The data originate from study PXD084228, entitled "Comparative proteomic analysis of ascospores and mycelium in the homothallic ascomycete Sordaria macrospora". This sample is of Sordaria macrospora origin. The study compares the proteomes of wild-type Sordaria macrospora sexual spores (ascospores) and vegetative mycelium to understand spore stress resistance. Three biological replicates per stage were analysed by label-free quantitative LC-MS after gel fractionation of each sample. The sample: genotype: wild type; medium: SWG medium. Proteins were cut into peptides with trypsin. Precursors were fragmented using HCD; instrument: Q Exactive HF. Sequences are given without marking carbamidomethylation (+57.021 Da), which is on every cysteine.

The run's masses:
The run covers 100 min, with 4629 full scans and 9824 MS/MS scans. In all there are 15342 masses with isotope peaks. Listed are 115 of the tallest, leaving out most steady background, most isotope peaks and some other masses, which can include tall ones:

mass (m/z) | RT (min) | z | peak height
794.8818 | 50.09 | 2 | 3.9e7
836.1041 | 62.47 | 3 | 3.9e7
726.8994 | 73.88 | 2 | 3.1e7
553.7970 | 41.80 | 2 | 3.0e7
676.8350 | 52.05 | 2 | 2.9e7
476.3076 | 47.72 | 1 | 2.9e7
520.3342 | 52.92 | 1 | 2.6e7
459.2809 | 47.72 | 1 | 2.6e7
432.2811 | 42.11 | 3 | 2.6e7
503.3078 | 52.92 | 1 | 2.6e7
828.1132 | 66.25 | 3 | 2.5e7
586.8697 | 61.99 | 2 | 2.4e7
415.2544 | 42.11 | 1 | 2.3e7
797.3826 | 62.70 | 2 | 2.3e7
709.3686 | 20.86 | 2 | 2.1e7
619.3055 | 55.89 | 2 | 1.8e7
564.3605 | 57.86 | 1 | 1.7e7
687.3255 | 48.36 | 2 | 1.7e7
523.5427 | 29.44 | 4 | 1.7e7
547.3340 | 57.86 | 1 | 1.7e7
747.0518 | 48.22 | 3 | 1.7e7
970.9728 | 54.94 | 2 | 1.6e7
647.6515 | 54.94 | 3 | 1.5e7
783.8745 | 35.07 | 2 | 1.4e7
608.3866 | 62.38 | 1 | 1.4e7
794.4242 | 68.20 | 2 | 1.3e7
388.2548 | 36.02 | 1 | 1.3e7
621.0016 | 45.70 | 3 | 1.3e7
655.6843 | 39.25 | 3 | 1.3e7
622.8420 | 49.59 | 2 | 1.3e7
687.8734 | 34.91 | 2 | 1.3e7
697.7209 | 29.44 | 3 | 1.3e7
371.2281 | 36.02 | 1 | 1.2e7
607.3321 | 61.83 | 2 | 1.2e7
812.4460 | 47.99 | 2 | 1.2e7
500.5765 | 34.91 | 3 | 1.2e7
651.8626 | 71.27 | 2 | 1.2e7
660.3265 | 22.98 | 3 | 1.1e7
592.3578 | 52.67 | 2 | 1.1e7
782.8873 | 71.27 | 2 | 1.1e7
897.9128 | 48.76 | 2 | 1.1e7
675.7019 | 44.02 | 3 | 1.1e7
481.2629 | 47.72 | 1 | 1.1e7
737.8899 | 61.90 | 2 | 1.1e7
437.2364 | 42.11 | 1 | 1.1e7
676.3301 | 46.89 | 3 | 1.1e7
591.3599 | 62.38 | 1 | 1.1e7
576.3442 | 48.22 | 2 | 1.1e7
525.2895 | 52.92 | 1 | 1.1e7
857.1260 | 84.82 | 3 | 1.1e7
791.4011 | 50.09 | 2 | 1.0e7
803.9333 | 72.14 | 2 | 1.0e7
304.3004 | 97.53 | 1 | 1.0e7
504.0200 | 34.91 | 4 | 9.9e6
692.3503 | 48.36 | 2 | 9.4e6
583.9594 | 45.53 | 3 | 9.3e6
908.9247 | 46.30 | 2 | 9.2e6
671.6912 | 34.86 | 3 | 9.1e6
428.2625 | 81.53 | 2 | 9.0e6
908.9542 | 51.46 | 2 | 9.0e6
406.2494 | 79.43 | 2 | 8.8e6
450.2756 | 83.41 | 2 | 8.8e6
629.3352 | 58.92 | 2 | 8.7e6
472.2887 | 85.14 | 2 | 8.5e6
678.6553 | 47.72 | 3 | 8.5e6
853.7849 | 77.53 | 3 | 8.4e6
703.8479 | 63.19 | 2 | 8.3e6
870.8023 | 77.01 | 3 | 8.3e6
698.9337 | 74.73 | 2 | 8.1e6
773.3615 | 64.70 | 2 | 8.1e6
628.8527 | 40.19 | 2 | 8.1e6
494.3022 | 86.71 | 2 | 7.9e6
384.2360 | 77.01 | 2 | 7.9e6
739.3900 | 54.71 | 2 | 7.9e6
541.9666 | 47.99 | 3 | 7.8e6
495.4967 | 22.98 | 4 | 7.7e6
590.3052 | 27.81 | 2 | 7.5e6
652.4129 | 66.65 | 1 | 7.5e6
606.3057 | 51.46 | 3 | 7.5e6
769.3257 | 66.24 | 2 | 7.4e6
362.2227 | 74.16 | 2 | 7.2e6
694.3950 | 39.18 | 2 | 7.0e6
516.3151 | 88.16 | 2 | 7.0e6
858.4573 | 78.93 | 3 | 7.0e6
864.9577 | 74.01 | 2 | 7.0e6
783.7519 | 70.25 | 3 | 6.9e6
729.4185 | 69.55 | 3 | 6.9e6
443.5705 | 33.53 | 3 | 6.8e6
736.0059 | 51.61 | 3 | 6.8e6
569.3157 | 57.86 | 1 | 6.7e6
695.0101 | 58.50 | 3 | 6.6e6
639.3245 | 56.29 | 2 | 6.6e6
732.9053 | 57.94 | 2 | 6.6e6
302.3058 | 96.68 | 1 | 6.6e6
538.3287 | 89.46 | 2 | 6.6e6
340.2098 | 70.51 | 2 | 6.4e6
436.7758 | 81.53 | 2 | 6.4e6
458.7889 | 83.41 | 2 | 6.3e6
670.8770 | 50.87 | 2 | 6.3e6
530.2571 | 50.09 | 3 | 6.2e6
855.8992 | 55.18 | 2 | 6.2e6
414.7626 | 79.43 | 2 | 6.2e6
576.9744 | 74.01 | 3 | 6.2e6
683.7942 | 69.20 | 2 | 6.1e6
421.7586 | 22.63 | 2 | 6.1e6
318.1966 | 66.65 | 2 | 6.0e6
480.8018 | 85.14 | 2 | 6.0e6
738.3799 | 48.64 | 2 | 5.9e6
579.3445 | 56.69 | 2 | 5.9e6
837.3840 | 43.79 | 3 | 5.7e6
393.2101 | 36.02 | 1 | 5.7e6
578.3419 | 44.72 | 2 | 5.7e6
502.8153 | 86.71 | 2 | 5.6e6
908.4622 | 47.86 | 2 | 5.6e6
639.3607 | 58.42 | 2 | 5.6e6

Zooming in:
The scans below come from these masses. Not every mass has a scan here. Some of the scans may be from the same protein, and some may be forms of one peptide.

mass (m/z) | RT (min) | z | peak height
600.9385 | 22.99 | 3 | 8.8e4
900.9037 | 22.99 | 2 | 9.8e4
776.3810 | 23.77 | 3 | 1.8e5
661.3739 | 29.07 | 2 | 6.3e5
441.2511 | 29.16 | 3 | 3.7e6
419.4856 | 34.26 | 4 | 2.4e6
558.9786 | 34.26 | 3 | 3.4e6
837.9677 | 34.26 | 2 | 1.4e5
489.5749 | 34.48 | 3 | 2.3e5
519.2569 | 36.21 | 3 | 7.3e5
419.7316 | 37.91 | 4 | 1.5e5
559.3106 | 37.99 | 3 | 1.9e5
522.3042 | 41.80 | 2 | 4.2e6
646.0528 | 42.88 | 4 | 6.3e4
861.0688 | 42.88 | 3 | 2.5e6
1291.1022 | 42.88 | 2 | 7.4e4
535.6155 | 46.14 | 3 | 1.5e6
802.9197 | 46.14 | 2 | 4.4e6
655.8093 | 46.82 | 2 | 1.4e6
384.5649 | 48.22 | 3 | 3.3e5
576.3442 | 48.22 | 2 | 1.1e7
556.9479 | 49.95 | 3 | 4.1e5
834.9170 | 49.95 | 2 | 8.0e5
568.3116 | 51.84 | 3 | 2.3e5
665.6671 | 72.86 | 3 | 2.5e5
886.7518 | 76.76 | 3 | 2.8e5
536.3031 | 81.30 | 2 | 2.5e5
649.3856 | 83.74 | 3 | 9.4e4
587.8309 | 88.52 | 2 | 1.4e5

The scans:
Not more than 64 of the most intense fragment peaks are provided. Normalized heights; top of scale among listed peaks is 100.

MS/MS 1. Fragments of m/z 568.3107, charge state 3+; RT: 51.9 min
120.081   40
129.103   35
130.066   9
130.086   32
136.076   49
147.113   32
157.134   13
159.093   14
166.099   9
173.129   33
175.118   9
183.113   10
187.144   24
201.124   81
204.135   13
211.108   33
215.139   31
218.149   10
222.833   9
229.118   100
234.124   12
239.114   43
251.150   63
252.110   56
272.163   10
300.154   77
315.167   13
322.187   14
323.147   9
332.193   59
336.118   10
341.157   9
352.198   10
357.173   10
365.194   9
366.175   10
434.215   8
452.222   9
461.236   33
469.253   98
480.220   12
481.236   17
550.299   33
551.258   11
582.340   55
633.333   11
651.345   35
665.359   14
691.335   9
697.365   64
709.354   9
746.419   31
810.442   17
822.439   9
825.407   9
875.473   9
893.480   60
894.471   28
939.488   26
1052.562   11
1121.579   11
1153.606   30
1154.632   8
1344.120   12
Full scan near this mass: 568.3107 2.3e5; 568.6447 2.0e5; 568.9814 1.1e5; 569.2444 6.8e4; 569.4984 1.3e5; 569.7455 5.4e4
Labelled peaks: y1 +K (147.113) | y2 +A (218.149) | y3 +N (332.193) | y4 +H (469.253) | y5 +I (582.340) | y6 +D (697.365) | y7 +I (810.442) | y8 +E (939.488) | y9 +L (1052.562) | y10 +T (1153.606) | b2 +(fo)-SI (229.118) | b3 +A (300.154) | b5 +LH (550.299) | b6 +T (651.345) | b8 +LE (893.480) | b10 +ID (1121.579) | y1-H2O (129.103) | y1-NH3 (130.086) | y3-NH3 (315.167) | y4-NH3 (452.222) | y8-H2O++ (461.236) | b2-H2O (211.108) | b6-H2O (633.333) | b7-H2O (746.419) | b8-H2O (875.473) | a2 (201.124) | a3 (272.163) | int. TL-CO (187.144) | int. TL (215.139) | int. HT (239.114) | int. LH (251.150) | int. HN (252.110) | int. ALH (322.187) | int. HNA (323.147) | int. LHT (352.198) | int. IHN (365.194) | int. DIH (366.175) | int. DIHN (480.220)
Match: (fo)-SIALHTLEIDIHNAK
Conf.: high, 85%
Also possible: none found
Protein: Aminopeptidase (SMACR_00380, A0A8S8ZP02)

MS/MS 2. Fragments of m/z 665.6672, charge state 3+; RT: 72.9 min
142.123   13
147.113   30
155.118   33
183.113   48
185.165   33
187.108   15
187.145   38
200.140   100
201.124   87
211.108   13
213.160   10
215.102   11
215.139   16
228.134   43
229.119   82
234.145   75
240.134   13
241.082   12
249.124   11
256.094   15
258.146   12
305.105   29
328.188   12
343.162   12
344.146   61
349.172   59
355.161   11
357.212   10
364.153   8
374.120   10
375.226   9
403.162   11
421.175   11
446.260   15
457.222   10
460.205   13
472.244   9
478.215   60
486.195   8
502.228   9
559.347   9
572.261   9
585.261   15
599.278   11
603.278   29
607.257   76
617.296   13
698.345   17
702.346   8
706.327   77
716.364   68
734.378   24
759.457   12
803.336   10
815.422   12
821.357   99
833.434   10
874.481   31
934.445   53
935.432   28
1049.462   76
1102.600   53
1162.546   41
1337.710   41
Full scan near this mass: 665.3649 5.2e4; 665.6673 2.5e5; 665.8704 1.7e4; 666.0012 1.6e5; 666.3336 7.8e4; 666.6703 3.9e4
Labelled peaks: y1 +K (147.113) | y2 +S (234.145) | y3 +D (349.172) | y4 +E (478.215) | y5 +E (607.257) | y6 +V (706.327) | y7 +D (821.357) | y8 +L (934.445) | y9 +D (1049.462) | y10 +I (1162.546) | b2 +LT (215.139) | b7 (734.378) | b8 +V (833.434) | y4-H2O (460.205) | y7-H2O (803.336) | b6-H2O (617.296) | b7-H2O (716.364) | b8-H2O (815.422) | a2 (187.145) | int. TV-H2O (183.113) | int. VI-CO (185.165) | int. DV-CO (187.108) | int. TV (201.124) | int. VI (213.160) | int. DV (215.102) | int. ID (229.119) | int. GTV-H2O (240.134) | int. TF (249.124) | int. GTV (258.146) | int. VID (328.188) | int. DLD (344.146) | int. GTVV (357.212) | int. TFD (364.153) | int. EED (374.120) | int. TFDG (421.175)
Match: LTFDGTVVIDLDVEEDSK
Conf.: very high, 99%
Also possible: none found
Protein: Aminopeptidase (SMACR_00380, A0A8S8ZP02)

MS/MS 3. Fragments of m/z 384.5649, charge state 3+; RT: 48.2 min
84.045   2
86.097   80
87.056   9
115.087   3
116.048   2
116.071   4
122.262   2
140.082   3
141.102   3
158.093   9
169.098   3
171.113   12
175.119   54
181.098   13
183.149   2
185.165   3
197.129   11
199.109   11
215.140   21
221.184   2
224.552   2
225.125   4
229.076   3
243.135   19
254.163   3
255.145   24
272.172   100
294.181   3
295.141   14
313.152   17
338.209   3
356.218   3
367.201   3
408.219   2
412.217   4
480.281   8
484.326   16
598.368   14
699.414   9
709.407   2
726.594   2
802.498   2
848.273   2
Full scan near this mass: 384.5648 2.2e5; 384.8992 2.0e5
Labelled peaks: y1 +R (175.119) | y2 +P (272.172) | y4 +VI (484.326) | y5 +N (598.368) | y6 +T (699.414) | b2 +EL (243.135) | b3 +L (356.218) | y1-NH3 (158.093) | y2-H2O (254.163) | y2-NH3 (255.145) | b2-H2O (225.125) | b3-H2O (338.209) | a2 (215.140) | int. PT-CO (171.113) | int. PT-H2O (181.098) | int. PT (199.109) | int. PTN-H2O (295.141) | int. PTN (313.152) | int. PTNV (412.217) | imm. E-H2O (84.045) | imm. L/I (86.097) | imm. N (87.056)
Match: ELLPTNVIPR
Conf.: very high, 99%
Also possible: none found
Protein: Aminopeptidase (SMACR_00380, A0A8S8ZP02)

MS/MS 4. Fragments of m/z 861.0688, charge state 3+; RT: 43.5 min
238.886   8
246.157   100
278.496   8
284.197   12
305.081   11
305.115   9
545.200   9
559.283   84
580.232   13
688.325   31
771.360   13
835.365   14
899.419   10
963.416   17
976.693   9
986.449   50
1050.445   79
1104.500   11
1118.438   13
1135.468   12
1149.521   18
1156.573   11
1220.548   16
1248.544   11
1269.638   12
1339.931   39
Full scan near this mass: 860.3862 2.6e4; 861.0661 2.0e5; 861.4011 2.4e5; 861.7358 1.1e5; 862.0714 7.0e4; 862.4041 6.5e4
Labelled peaks: y2 +AR (246.157) | y5 +PTD (559.283) | y6 +E (688.325) | y7 +M(ox) (835.365) | y8 +Q (963.416) | y9 +S (1050.445) | y10 +V (1149.521) | y11 +A (1220.548) | b5 (580.232) | b11 (1135.468) | b12 +L (1248.544) | y7-CH4SO (771.360) | y8-CH4SO (899.419) | y9-CH4SO (986.449) | y12-CH4SO (1269.638) | b11-NH3 (1118.438) | int. GLL (284.197)
Match: STYNNPDGTQGLLAVSQM(ox)EPTDAR
Conf.: high, 90%
Also possible: none found
Protein: Aminopeptidase (SMACR_00380, A0A8S8ZP02)

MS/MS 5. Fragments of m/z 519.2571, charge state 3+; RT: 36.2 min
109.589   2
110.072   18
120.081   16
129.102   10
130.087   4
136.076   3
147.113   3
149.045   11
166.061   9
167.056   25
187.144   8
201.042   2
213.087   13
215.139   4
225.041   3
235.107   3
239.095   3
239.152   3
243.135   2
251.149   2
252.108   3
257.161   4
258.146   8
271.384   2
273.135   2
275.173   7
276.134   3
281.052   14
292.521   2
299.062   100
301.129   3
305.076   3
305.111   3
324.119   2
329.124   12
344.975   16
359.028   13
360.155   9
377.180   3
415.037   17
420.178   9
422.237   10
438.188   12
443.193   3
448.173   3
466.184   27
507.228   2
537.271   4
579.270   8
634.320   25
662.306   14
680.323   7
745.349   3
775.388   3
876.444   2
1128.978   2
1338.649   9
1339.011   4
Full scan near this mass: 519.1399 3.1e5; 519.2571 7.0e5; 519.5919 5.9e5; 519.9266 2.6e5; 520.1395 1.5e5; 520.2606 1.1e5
Labelled peaks: y1 +K (147.113) | y2 +Q (275.173) | y3 +F (422.237) | y4 +D (537.271) | y5 +P (634.320) | y7 +LE (876.444) | b1 +(fo)-H (166.061) | b2 +Y (329.124) | b3 +H (466.184) | b4 +I (579.270) | b5 +T (680.323) | y1-H2O (129.102) | y1-NH3 (130.087) | y2-H2O (257.161) | y2-NH3 (258.146) | y6-H2O (745.349) | b3-H2O (448.173) | b5-H2O (662.306) | b6-H2O (775.388) | a2 (301.129) | a3 (438.188) | int. PDF (360.155) | imm. H (110.072) | imm. F (120.081) | imm. Y (136.076)
Match: (fo)-HYHITLEPDFQK
Conf.: high, 90%
Also possible: none found
Protein: Aminopeptidase (SMACR_00380, A0A8S8ZP02)

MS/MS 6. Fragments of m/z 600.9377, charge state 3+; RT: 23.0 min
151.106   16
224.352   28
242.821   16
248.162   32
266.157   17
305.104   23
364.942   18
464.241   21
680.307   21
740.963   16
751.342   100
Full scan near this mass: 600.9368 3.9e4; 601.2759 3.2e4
Labelled peaks: y2 +TK (248.162) | y4 +SE (464.241) | y6 +SE (680.307) | y7 +A (751.342)
Match: LTCLSNM(ox)DVASESETK
Conf.: high, 90%
Also possible: none found
Protein: Aminopeptidase (SMACR_00380, A0A8S8ZP02)

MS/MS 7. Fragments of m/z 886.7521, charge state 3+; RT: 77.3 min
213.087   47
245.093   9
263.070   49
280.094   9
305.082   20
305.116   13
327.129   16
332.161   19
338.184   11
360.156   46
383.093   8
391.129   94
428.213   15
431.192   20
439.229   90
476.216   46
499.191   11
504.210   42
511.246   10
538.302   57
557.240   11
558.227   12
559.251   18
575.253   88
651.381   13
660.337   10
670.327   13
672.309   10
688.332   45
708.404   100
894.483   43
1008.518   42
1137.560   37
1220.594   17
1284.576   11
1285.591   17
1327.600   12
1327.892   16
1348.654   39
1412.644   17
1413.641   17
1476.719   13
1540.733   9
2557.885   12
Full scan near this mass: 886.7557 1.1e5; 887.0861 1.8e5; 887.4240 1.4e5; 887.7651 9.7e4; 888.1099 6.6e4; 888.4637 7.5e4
Labelled peaks: y2 +YR (338.184) | y3 +T (439.229) | y4 +V (538.302) | y5 +L (651.381) | y6 +G (708.404) | y7 +W (894.483) | y8 +N (1008.518) | y9 +E (1137.560) | y12 +GAM(ox) (1412.644) | y13 +Q (1540.733) | b2 +M(ox)D (263.070) | b3 +Q (391.129) | b4 +I (504.210) | b5 +A (575.253) | b6 +I (688.332) | y13-CH4SO (1476.719) | b3-CH4SO (327.129) | b5-H2O (557.240) | b5-NH3 (558.227) | b6-H2O (670.327) | b12-H2O (1285.591) | a4 (476.216) | a6 (660.337) | int. PD (213.087) | int. PDF (360.156) | int. DQIA (428.213) | int. PDFA (431.192) | int. PDFAQ (559.251) | y12 iso1 (1413.641)
Match: M(ox)DQIAIPDFAQGAM(ox)ENWGLVTYR
Conf.: very high, 99%
Also possible: none found
Protein: Aminopeptidase (SMACR_00380, A0A8S8ZP02)

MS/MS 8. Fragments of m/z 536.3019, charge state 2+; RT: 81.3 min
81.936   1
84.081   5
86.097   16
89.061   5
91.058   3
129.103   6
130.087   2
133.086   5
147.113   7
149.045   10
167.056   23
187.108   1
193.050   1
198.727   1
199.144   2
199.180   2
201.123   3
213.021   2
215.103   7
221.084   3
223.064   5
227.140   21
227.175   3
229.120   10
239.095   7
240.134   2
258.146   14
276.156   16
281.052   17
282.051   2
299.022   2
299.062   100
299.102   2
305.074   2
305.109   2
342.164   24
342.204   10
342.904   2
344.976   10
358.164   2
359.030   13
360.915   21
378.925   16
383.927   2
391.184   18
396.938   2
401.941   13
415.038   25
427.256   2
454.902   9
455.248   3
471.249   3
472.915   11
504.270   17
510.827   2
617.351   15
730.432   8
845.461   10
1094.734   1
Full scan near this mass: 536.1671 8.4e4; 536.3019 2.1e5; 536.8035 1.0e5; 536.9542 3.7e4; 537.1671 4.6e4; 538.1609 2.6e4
Labelled peaks: y1 +K (147.113) | y2 +E (276.156) | y3 +D (391.184) | y4 +L (504.270) | y5 +L (617.351) | y6 +L (730.432) | y7 +D (845.461) | b2 +(fo)-VV (227.140) | b3 +D (342.164) | b4 +L (455.248) | y1-H2O (129.103) | y1-NH3 (130.087) | y2-H2O (258.146) | a2 (199.144) | a4 (427.256) | int. DLL (342.204) | int. LDE (358.164) | int. LLDE (471.249) | imm. K-NH3 (84.081) | imm. L/I (86.097)
Match: (fo)-VVDLLLDEK
Conf.: high, 85%
Also possible: none found
Protein: Aminopeptidase (SMACR_00380, A0A8S8ZP02)

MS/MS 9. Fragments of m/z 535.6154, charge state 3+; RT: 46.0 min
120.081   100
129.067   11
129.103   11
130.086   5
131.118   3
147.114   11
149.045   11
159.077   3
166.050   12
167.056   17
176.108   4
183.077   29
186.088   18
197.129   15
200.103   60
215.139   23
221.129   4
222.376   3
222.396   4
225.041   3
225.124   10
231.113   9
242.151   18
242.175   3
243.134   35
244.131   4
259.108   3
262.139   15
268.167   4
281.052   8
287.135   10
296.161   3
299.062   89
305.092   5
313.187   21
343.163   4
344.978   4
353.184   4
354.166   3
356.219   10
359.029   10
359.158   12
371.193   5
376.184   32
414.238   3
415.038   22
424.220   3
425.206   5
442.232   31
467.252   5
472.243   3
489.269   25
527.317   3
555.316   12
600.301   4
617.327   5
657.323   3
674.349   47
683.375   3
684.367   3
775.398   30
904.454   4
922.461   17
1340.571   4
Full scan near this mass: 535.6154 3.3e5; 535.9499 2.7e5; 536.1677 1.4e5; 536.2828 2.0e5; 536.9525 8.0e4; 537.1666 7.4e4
Labelled peaks: y1 +K (147.114) | y2 +D (262.139) | y3 +N (376.184) | y4 +L (489.269) | y5 +Q (617.327) | y6 +G (674.349) | y7 +T (775.398) | y8 +F (922.461) | b2 +AQ (200.103) | b3 +L (313.187) | b4 +E (442.232) | b5 +I (555.316) | b6 +Q (683.375) | y1-H2O (129.103) | y1-NH3 (130.086) | y2-H2O (244.131) | y3-NH3 (359.158) | y4-NH3 (472.243) | y5-NH3 (600.301) | y6-NH3 (657.323) | y8-H2O (904.454) | b2-NH3 (183.077) | b3-NH3 (296.161) | b4-H2O (424.220) | b4-NH3 (425.206) | a4 (414.238) | a5 (527.317) | int. TG (159.077) | int. GQ (186.088) | int. LE-CO (215.139) | int. LE-H2O (225.124) | int. QL (242.151) | int. LE (243.134) | int. TGQ (287.135) | int. LND (343.163) | int. QLE-H2O (353.184) | int. LEI (356.219) | int. QLE (371.193) | imm. F (120.081)
Match: AQLEIQFTGQLNDK
Conf.: very high, 99%
Also possible: none found
Protein: Aminopeptidase (SMACR_00380, A0A8S8ZP02)

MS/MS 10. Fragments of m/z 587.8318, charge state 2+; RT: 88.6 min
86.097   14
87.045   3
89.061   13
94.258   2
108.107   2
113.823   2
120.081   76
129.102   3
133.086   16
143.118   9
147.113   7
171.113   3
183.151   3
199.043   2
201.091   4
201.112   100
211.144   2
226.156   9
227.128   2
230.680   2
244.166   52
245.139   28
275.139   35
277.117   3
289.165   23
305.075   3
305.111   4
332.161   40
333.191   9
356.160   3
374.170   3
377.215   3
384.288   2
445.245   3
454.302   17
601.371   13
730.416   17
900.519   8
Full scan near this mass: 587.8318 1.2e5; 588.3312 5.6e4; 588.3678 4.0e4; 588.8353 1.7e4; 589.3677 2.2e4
Labelled peaks: y1 +K (147.113) | y2 +P (244.166) | y4 +PL (454.302) | y5 +F (601.371) | y6 +E (730.416) | y8 +GI (900.519) | b2 +(fo)-VF (275.139) | b3 +G (332.161) | b4 +I (445.245) | y1-H2O (129.102) | y2-H2O (226.156) | int. GI-CO (143.118) | int. GI (171.113) | int. PL-CO (183.151) | int. PL (211.144) | int. EF (277.117) | int. EFP-H2O (356.160) | int. EFP (374.170) | imm. L/I (86.097) | imm. F (120.081)
Match: (fo)-VFGIEFPLPK
Conf.: high, 90%
Also possible: none found
Protein: Aminopeptidase (SMACR_00380, A0A8S8ZP02)

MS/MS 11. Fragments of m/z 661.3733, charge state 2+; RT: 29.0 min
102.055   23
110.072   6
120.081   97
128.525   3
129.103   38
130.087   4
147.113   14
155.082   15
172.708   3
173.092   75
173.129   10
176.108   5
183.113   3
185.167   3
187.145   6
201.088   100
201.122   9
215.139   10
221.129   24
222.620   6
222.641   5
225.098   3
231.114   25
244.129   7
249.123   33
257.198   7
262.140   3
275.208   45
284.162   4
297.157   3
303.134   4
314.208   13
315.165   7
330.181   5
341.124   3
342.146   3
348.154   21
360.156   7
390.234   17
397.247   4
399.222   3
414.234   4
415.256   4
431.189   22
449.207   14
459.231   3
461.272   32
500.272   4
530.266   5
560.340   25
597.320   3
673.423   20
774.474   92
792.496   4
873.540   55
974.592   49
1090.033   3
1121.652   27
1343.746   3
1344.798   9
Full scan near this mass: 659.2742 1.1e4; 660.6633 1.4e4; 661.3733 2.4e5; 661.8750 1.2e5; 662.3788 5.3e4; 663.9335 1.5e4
Labelled peaks: y1 +K (147.113) | y2 +K (275.208) | y3 +D (390.234) | y4 +A (461.272) | y5 +V (560.340) | y6 +L (673.423) | y7 +T (774.474) | y8 +V (873.540) | y9 +T (974.592) | y10 +F (1121.652) | b2 +AE (201.088) | b3 +F (348.154) | b4 +T (449.207) | y1-H2O (129.103) | y1-NH3 (130.087) | y2-H2O (257.198) | b4-H2O (431.189) | b5-H2O (530.266) | a2 (173.092) | int. TV-CO (173.129) | int. TV-H2O (183.113) | int. TL-CO (187.145) | int. TV (201.122) | int. TL (215.139) | int. FT-CO (221.129) | int. FT-H2O (231.114) | int. DK (244.129) | int. FT (249.123) | int. VTL (314.208) | int. ADK (315.165) | int. LVAD (399.222) | int. VADK (414.234) | int. TVTL (415.256) | imm. E (102.055) | imm. F (120.081)
Match: AEFTVTLVADKK
Conf.: very high, 99%
Also possible: none found
Protein: Aminopeptidase (SMACR_00380, A0A8S8ZP02)

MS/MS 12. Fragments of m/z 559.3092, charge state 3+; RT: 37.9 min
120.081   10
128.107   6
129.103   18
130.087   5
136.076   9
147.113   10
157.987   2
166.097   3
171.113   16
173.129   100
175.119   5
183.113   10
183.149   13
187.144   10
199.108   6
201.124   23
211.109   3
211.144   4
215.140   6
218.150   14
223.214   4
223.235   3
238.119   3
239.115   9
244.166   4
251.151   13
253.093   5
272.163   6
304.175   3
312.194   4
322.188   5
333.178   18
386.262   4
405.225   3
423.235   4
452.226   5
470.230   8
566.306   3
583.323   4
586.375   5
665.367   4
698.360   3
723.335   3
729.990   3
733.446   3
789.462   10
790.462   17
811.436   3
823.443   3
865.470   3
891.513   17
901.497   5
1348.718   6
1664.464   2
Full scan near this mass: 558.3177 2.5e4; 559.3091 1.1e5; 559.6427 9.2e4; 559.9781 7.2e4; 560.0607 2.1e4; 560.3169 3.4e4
Labelled peaks: y1 +K (147.113) | y2 +A (218.150) | y3 +N(deam) (333.178) | y4 +H (470.230) | y5 +I (583.323) | y6 +D (698.360) | y7 +I (811.436) | b2 +SI (201.124) | b3 +A (272.163) | b8 (865.470) | y1-H2O (129.103) | y1-NH3 (130.087) | y4-H2O (452.226) | b2-H2O (183.113) | a2 (173.129) | a3 (244.166) | int. TL-CO (187.144) | int. TL (215.140) | int. HT (239.115) | int. LH (251.151) | int. HN(deam) (253.093) | int. ALH (322.188) | int. ALHT (423.235)
Match: SIALHTLEIDIHN(deam)AK
Conf.: very high, 99%
Also possible: none found
Protein: Aminopeptidase (SMACR_00380, A0A8S8ZP02)

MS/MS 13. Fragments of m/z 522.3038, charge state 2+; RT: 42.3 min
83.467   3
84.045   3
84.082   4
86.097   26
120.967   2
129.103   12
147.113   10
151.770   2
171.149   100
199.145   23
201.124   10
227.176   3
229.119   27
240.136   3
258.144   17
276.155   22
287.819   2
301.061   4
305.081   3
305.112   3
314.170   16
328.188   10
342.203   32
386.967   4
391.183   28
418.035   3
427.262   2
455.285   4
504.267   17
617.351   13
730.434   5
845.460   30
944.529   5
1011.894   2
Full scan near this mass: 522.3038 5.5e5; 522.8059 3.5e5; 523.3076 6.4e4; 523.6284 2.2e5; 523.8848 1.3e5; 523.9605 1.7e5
Compared with scan 8, the neutral mass is about 28.00 Da lighter. The peaks in common include that scan's y1, y2, y3, y4, y5, y6 and y7. Shifted by that mass: that scan's b2 to 199.145, b3 to 314.170.
Labelled peaks: y1 +K (147.113) | y2 +E (276.155) | y3 +D (391.183) | y4 +L (504.267) | y5 +L (617.351) | y6 +L (730.434) | y7 +D (845.460) | y8 +V (944.529) | b2 +VV (199.145) | b3 +D (314.170) | y1-H2O (129.103) | y2-H2O (258.144) | a2 (171.149) | int. DL-CO (201.124) | int. LL (227.176) | int. DL (229.119) | int. VDL (328.188) | int. DLL (342.203) | int. DLLL (455.285) | imm. E-H2O (84.045) | imm. K-NH3 (84.082) | imm. L/I (86.097)
Match: VVDLLLDEK
Conf.: very high, 99%
Also possible: none found
Protein: Aminopeptidase (SMACR_00380, A0A8S8ZP02)

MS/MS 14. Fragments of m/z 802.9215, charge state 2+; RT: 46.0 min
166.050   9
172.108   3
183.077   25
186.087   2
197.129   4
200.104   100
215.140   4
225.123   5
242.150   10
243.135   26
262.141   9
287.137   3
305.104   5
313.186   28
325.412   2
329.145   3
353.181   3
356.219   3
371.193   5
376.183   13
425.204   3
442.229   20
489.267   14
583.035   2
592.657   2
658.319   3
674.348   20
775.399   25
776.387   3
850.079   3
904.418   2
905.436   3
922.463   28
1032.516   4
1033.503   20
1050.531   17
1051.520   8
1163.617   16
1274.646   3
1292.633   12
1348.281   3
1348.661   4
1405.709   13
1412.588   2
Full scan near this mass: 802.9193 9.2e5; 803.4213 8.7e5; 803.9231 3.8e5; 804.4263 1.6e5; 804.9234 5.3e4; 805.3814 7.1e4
The same neutral mass as scan 9, at another charge and at about the same time. Shared peaks include scan 9's b3, b4, y2, y3, y4, y6, y7 and y8.
Labelled peaks: y2 +DK (262.141) | y3 +N (376.183) | y4 +L (489.267) | y6 +GQ (674.348) | y7 +T (775.399) | y8 +F (922.463) | y9 +Q (1050.531) | y10 +I (1163.617) | y11 +E (1292.633) | y12 +L (1405.709) | b2 +AQ (200.104) | b3 +L (313.186) | b4 +E (442.229) | y8-NH3 (905.436) | y9-H2O (1032.516) | y9-NH3 (1033.503) | y11-H2O (1274.646) | b2-NH3 (183.077) | b4-NH3 (425.204) | a2 (172.108) | int. GQ (186.087) | int. LE-CO (215.140) | int. LE-H2O (225.123) | int. QL (242.150) | int. LE (243.135) | int. TGQ (287.137) | int. QLE-H2O (353.181) | int. LEI (356.219) | int. QLE (371.193)
Match: AQLEIQFTGQLNDK
Conf.: very high, 99%
Also possible: none found
Protein: Aminopeptidase (SMACR_00380, A0A8S8ZP02)

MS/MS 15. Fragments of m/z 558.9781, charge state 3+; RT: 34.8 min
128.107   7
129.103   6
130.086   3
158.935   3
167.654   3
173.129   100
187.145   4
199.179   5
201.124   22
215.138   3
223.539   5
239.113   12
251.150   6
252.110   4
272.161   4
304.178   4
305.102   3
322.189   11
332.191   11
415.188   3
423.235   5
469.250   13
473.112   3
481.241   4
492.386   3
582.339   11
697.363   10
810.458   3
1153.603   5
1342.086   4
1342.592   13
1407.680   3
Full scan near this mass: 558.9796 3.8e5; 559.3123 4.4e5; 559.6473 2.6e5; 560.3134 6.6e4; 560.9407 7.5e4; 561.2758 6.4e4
Against scan 12, this peptide measures about 0.99 Da lighter. Shared peaks include that scan's b2 and b3. Moved by the same mass: scan 12's y3 to 332.191, y5 to 582.339, y6 to 697.363, y7 to 810.458.
Labelled peaks: y3 +NAK (332.191) | y4 +H (469.250) | y5 +I (582.339) | y6 +D (697.363) | y7 +I (810.458) | y10 +TLE (1153.603) | b2 +SI (201.124) | b3 +A (272.161) | y1-H2O (129.103) | y1-NH3 (130.086) | a2 (173.129) | int. TL-CO (187.145) | int. TL (215.138) | int. HT (239.113) | int. LH (251.150) | int. HN (252.110) | int. ALH (322.189) | int. ALHT (423.235) | int. HTLE (481.241)
Match: SIALHTLEIDIHNAK
Conf.: very high, 99%
Also possible: none found
Protein: Aminopeptidase (SMACR_00380, A0A8S8ZP02)

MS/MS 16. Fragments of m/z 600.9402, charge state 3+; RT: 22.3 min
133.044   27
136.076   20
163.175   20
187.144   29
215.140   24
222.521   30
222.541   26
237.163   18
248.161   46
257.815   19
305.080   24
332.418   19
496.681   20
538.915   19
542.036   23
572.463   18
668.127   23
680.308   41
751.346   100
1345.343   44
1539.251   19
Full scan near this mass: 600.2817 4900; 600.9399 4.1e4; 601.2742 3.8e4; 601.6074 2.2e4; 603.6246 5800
The same precursor as scan 6. Shared peaks include that scan's y2, y6 and y7.
Labelled peaks: y2 +TK (248.161) | y6 (680.308) | y7 +A (751.346) | b2 +LT (215.140) | a2 (187.144) | imm. C(cam) (133.044)
Match: LTCLSNM(ox)DVASESETK
Conf.: high, 90%
Also possible: none found
Protein: Aminopeptidase (SMACR_00380, A0A8S8ZP02)

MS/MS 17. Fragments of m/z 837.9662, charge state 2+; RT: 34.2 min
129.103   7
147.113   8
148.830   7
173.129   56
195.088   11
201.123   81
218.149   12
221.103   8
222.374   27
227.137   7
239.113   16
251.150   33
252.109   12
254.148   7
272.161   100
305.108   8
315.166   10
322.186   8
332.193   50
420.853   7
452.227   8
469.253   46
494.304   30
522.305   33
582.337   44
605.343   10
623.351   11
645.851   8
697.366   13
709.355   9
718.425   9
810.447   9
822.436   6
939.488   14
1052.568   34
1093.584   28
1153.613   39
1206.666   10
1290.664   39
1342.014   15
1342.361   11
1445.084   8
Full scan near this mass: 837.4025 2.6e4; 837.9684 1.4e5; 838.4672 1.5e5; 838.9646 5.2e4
The same neutral mass as scan 15, in a different charge state. Shared peaks include scan 15's b2, b3, y3, y4, y5, y6, y7 and y10.
Labelled peaks: y1 +K (147.113) | y2 +A (218.149) | y3 +N (332.193) | y4 +H (469.253) | y5 +I (582.337) | y6 +D (697.366) | y7 +I (810.447) | y8 +E (939.488) | y9 +L (1052.568) | y10 +T (1153.613) | y11 +H (1290.664) | y11++ (645.851) | b2 +SI (201.123) | b3 +A (272.161) | b5 +LH (522.305) | b6 +T (623.351) | b10 (1093.584) | b11 +I (1206.666) | y1-H2O (129.103) | y3-NH3 (315.166) | y4-NH3 (452.227) | b3-H2O (254.148) | b6-H2O (605.343) | b7-H2O (718.425) | a2 (173.129) | int. HT-H2O (221.103) | int. HT (239.113) | int. LH (251.150) | int. HN (252.109) | int. ALH (322.186)
Match: SIALHTLEIDIHNAK
Conf.: very high, 99%
Also possible: none found
Protein: Aminopeptidase (SMACR_00380, A0A8S8ZP02)

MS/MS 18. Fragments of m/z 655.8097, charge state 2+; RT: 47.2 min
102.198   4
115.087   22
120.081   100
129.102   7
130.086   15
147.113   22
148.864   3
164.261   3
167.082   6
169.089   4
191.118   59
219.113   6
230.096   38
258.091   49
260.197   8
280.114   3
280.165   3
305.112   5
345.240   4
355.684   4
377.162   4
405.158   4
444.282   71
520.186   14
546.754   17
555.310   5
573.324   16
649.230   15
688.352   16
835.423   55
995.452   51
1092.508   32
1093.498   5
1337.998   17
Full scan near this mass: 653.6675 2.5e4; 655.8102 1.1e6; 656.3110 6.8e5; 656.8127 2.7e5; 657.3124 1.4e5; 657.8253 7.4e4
Labelled peaks: y1 +K (147.113) | y2 +L (260.197) | y4 +PS (444.282) | y5 +E (573.324) | y6 +D (688.352) | y7 +F (835.423) | y8 +C (995.452) | y9 +P (1092.508) | y9++ (546.754) | b2 +AF (219.113) | y1-H2O (129.102) | y1-NH3 (130.086) | y5-H2O (555.310) | a2 (191.118) | int. PC-CO (230.096) | int. PC (258.091) | int. FPC (405.158) | int. PCFD (520.186) | int. PCFDE (649.230) | imm. F (120.081)
Match: AFPCFDEPSLK
Conf.: very high, 99%
Also possible: none found
Protein: Aminopeptidase (SMACR_00380, A0A8S8ZP02)

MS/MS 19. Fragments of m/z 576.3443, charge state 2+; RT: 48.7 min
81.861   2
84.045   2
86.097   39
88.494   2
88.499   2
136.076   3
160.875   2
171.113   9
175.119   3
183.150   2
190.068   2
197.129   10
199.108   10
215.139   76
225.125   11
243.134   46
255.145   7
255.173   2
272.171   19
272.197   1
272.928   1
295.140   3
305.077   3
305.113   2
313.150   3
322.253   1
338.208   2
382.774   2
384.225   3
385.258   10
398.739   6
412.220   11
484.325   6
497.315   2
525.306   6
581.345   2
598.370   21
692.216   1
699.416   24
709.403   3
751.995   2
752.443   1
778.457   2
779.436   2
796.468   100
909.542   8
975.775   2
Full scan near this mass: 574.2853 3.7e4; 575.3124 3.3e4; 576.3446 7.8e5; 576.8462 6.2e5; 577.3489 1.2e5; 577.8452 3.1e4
Same neutral mass as scan 3, at another charge and at about the same time. Shared peaks include scan 3's b2, y1, y2, y4, y5 and y6.
Labelled peaks: y1 +R (175.119) | y2 +P (272.171) | y3 +I (385.258) | y4 +V (484.325) | y5 +N (598.370) | y6 +T (699.416) | y7 +P (796.468) | y7++ (398.739) | b2 +EL (243.134) | y2-NH3 (255.145) | y5-NH3 (581.345) | y7-H2O (778.457) | y7-NH3 (779.436) | b2-H2O (225.125) | b3-H2O (338.208) | a2 (215.139) | int. PT-CO (171.113) | int. PT (199.108) | int. PTN-H2O (295.140) | int. PTN (313.150) | int. PTNV (412.220) | int. PTNVI (525.306) | imm. E-H2O (84.045) | imm. L/I (86.097)
Match: ELLPTNVIPR
Conf.: very high, 99%
Also possible: none found
Protein: Aminopeptidase (SMACR_00380, A0A8S8ZP02)

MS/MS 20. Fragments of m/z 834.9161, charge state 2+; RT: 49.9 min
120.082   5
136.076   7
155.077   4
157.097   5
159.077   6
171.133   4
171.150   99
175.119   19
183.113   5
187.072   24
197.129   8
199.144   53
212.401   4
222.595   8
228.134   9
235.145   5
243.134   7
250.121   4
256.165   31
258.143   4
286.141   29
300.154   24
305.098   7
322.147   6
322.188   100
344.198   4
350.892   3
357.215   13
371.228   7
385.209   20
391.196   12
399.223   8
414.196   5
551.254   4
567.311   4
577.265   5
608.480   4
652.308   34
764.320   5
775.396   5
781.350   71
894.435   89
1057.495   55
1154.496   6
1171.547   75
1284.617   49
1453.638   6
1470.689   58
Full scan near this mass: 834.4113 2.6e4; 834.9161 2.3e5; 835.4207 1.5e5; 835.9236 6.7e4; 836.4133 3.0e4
Labelled peaks: y1 +R (175.119) | y2 +F (322.188) | y4 +ND (551.254) | y5 +T (652.308) | y6 +E (781.350) | y7 +I (894.435) | y8 +Y (1057.495) | y9 +N (1171.547) | y10 +L (1284.617) | y12 +GE (1470.689) | b2 +VV (199.144) | b3 +G (256.165) | b4 +E (385.209) | b7 +LNY (775.396) | y6-NH3 (764.320) | y9-NH3 (1154.496) | y9-H2O++ (577.265) | y12-NH3 (1453.638) | a2 (171.150) | a4 (357.215) | int. VG (157.097) | int. GE-CO (159.077) | int. GE (187.072) | int. LN (228.134) | int. EL (243.134) | int. VGE (286.141) | int. GEL (300.154) | int. LNY (391.196) | int. VGEL (399.223) | int. GELN (414.196) | imm. F (120.082) | imm. Y (136.076)
Match: VVGELNYIETNDFR
Conf.: very high, 99%
Also possible: none found
Protein: Aminopeptidase (SMACR_00380, A0A8S8ZP02)

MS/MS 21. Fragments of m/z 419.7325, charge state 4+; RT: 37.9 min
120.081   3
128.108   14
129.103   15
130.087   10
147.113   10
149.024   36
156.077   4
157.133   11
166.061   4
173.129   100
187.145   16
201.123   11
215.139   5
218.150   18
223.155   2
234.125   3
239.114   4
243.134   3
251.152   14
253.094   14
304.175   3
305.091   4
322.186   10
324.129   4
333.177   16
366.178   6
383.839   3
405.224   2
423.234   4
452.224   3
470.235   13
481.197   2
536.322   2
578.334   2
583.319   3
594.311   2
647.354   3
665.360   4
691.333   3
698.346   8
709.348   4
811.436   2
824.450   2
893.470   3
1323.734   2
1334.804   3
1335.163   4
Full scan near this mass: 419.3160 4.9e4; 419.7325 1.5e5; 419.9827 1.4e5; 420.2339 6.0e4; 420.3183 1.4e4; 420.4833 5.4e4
Same neutral mass as scan 12, in a different charge state and at about the same time. The peaks in common include scan 12's b2, y1, y2, y3, y4, y5, y6 and y7.
Labelled peaks: y1 +K (147.113) | y2 +A (218.150) | y3 +N(deam) (333.177) | y4 +H (470.235) | y5 +I (583.319) | y6 +D (698.346) | y7 +I (811.436) | b2 +SI (201.123) | y1-H2O (129.103) | y1-NH3 (130.087) | y4-H2O (452.224) | a2 (173.129) | int. TL-CO (187.145) | int. TL (215.139) | int. LH-CO (223.155) | int. HT (239.114) | int. LE (243.134) | int. LH (251.152) | int. HN(deam) (253.094) | int. ALH (322.186) | int. HN(deam)A (324.129) | int. DIH (366.178) | int. ALHT (423.234)
Match: SIALHTLEIDIHN(deam)AK
Conf.: very high, 99%
Also possible: none found
Protein: Aminopeptidase (SMACR_00380, A0A8S8ZP02)

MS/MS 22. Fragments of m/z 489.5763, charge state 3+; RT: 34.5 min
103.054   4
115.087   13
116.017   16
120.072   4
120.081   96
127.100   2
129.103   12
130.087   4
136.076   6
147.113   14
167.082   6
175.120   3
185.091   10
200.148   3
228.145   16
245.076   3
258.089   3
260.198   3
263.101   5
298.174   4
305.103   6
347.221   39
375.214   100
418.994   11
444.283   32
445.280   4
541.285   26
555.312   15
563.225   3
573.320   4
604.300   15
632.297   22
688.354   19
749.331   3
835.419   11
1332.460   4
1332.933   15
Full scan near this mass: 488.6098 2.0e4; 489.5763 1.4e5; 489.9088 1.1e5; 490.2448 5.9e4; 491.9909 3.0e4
Relative to scan 18, the neutral mass is about 156.10 Da heavier. Shared peaks include that scan's y1, y2, y4, y5, y6 and y7. Moved by the same mass: scan 18's b2 to 375.214 (b3 here).
Labelled peaks: y1 +K (147.113) | y2 +L (260.198) | y4 +PS (444.283) | y5 +E (573.320) | y6 +D (688.354) | y7 +F (835.419) | b2 +RA (228.145) | b3 +F (375.214) | b5 +PC (632.297) | y1-H2O (129.103) | y1-NH3 (130.087) | y5-H2O (555.312) | a2 (200.148) | a3 (347.221) | a5 (604.300) | int. PS-H2O (167.082) | int. PS (185.091) | int. DE (245.076) | int. PC (258.089) | int. FD (263.101) | int. PSL (298.174) | imm. F (120.081)
Match: RAFPCFDEPSLK
Conf.: very high, 99%
Also possible: none found
Protein: Aminopeptidase (SMACR_00380, A0A8S8ZP02)

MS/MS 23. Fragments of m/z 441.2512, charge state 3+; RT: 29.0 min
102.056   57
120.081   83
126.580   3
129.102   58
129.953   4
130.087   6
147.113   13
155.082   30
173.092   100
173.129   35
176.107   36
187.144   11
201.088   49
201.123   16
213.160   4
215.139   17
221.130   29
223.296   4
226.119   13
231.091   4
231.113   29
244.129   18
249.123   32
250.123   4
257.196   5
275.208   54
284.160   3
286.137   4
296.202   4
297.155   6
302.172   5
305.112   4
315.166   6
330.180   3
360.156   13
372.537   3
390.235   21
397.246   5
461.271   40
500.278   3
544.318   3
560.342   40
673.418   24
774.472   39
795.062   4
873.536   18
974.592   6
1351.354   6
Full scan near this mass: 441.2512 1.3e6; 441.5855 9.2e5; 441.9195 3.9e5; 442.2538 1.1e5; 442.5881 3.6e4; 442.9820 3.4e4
The same neutral mass as scan 11, in a different charge state and at about the same time. Shared peaks include that scan's y2, y3, y4, y5, y6, y7, y8 and y9.
Labelled peaks: y1 +K (147.113) | y2 +K (275.208) | y3 +D (390.235) | y4 +A (461.271) | y5 +V (560.342) | y6 +L (673.418) | y7 +T (774.472) | y8 +V (873.536) | y9 +T (974.592) | b2 +AE (201.088) | y1-H2O (129.102) | y1-NH3 (130.087) | y2-H2O (257.196) | a2 (173.092) | int. TV-CO (173.129) | int. TL-CO (187.144) | int. TV (201.123) | int. LV (213.160) | int. TL (215.139) | int. FT-CO (221.130) | int. FT-H2O (231.113) | int. DK (244.129) | int. FT (249.123) | int. TVT-H2O (284.160) | int. VAD (286.137) | int. TVT (302.172) | int. ADK (315.166) | imm. E (102.056) | imm. F (120.081)
Match: AEFTVTLVADKK
Conf.: very high, 99%
Also possible: none found
Protein: Aminopeptidase (SMACR_00380, A0A8S8ZP02)

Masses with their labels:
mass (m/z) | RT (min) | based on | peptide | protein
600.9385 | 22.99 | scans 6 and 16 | LTCLSNM(ox)DVASESETK | Aminopeptidase (A0A8S8ZP02)
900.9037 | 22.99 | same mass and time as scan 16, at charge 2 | LTCLSNM(ox)DVASESETK | Aminopeptidase (A0A8S8ZP02)
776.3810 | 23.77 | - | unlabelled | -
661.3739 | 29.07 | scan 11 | AEFTVTLVADKK | Aminopeptidase (A0A8S8ZP02)
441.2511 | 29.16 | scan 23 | AEFTVTLVADKK | Aminopeptidase (A0A8S8ZP02)
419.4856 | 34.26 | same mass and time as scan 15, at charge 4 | SIALHTLEIDIHNAK | Aminopeptidase (A0A8S8ZP02)
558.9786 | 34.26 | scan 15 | SIALHTLEIDIHNAK | Aminopeptidase (A0A8S8ZP02)
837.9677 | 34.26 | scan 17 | SIALHTLEIDIHNAK | Aminopeptidase (A0A8S8ZP02)
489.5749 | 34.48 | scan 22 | RAFPCFDEPSLK | Aminopeptidase (A0A8S8ZP02)
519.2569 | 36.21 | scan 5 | (fo)-HYHITLEPDFQK | Aminopeptidase (A0A8S8ZP02)
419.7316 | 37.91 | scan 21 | SIALHTLEIDIHN(deam)AK | Aminopeptidase (A0A8S8ZP02)
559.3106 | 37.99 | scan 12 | SIALHTLEIDIHN(deam)AK | Aminopeptidase (A0A8S8ZP02)
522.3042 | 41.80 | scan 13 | VVDLLLDEK | Aminopeptidase (A0A8S8ZP02)
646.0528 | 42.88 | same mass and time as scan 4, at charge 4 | STYNNPDGTQGLLAVSQM(ox)EPTDAR | Aminopeptidase (A0A8S8ZP02)
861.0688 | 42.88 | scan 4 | STYNNPDGTQGLLAVSQM(ox)EPTDAR | Aminopeptidase (A0A8S8ZP02)
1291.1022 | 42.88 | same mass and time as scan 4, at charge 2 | STYNNPDGTQGLLAVSQM(ox)EPTDAR | Aminopeptidase (A0A8S8ZP02)
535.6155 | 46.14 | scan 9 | AQLEIQFTGQLNDK | Aminopeptidase (A0A8S8ZP02)
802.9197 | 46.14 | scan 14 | AQLEIQFTGQLNDK | Aminopeptidase (A0A8S8ZP02)
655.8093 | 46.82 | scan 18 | AFPCFDEPSLK | Aminopeptidase (A0A8S8ZP02)
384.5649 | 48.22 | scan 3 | ELLPTNVIPR | Aminopeptidase (A0A8S8ZP02)
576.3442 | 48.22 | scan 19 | ELLPTNVIPR | Aminopeptidase (A0A8S8ZP02)
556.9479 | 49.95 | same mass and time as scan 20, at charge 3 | VVGELNYIETNDFR | Aminopeptidase (A0A8S8ZP02)
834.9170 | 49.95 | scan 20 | VVGELNYIETNDFR | Aminopeptidase (A0A8S8ZP02)
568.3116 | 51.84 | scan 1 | (fo)-SIALHTLEIDIHNAK | Aminopeptidase (A0A8S8ZP02)
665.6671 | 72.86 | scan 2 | LTFDGTVVIDLDVEEDSK | Aminopeptidase (A0A8S8ZP02)
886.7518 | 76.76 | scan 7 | M(ox)DQIAIPDFAQGAM(ox)ENWGLVTYR | Aminopeptidase (A0A8S8ZP02)
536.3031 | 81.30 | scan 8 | (fo)-VVDLLLDEK | Aminopeptidase (A0A8S8ZP02)
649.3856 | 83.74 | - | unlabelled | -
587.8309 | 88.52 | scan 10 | (fo)-VFGIEFPLPK | Aminopeptidase (A0A8S8ZP02)

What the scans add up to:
- Scans 1, 2, 3, 4, 5, 6, 7, 8, 9, 10, 11, 12, 13, 14, 15, 16, 17, 18, 19, 20, 21, 22 and 23: 14 peptides of Aminopeptidase (SMACR_00380, A0A8S8ZP02). These scans cover residues 114-168, 205-218, 225-288, 310-323 and 356-397 of its 972 residues.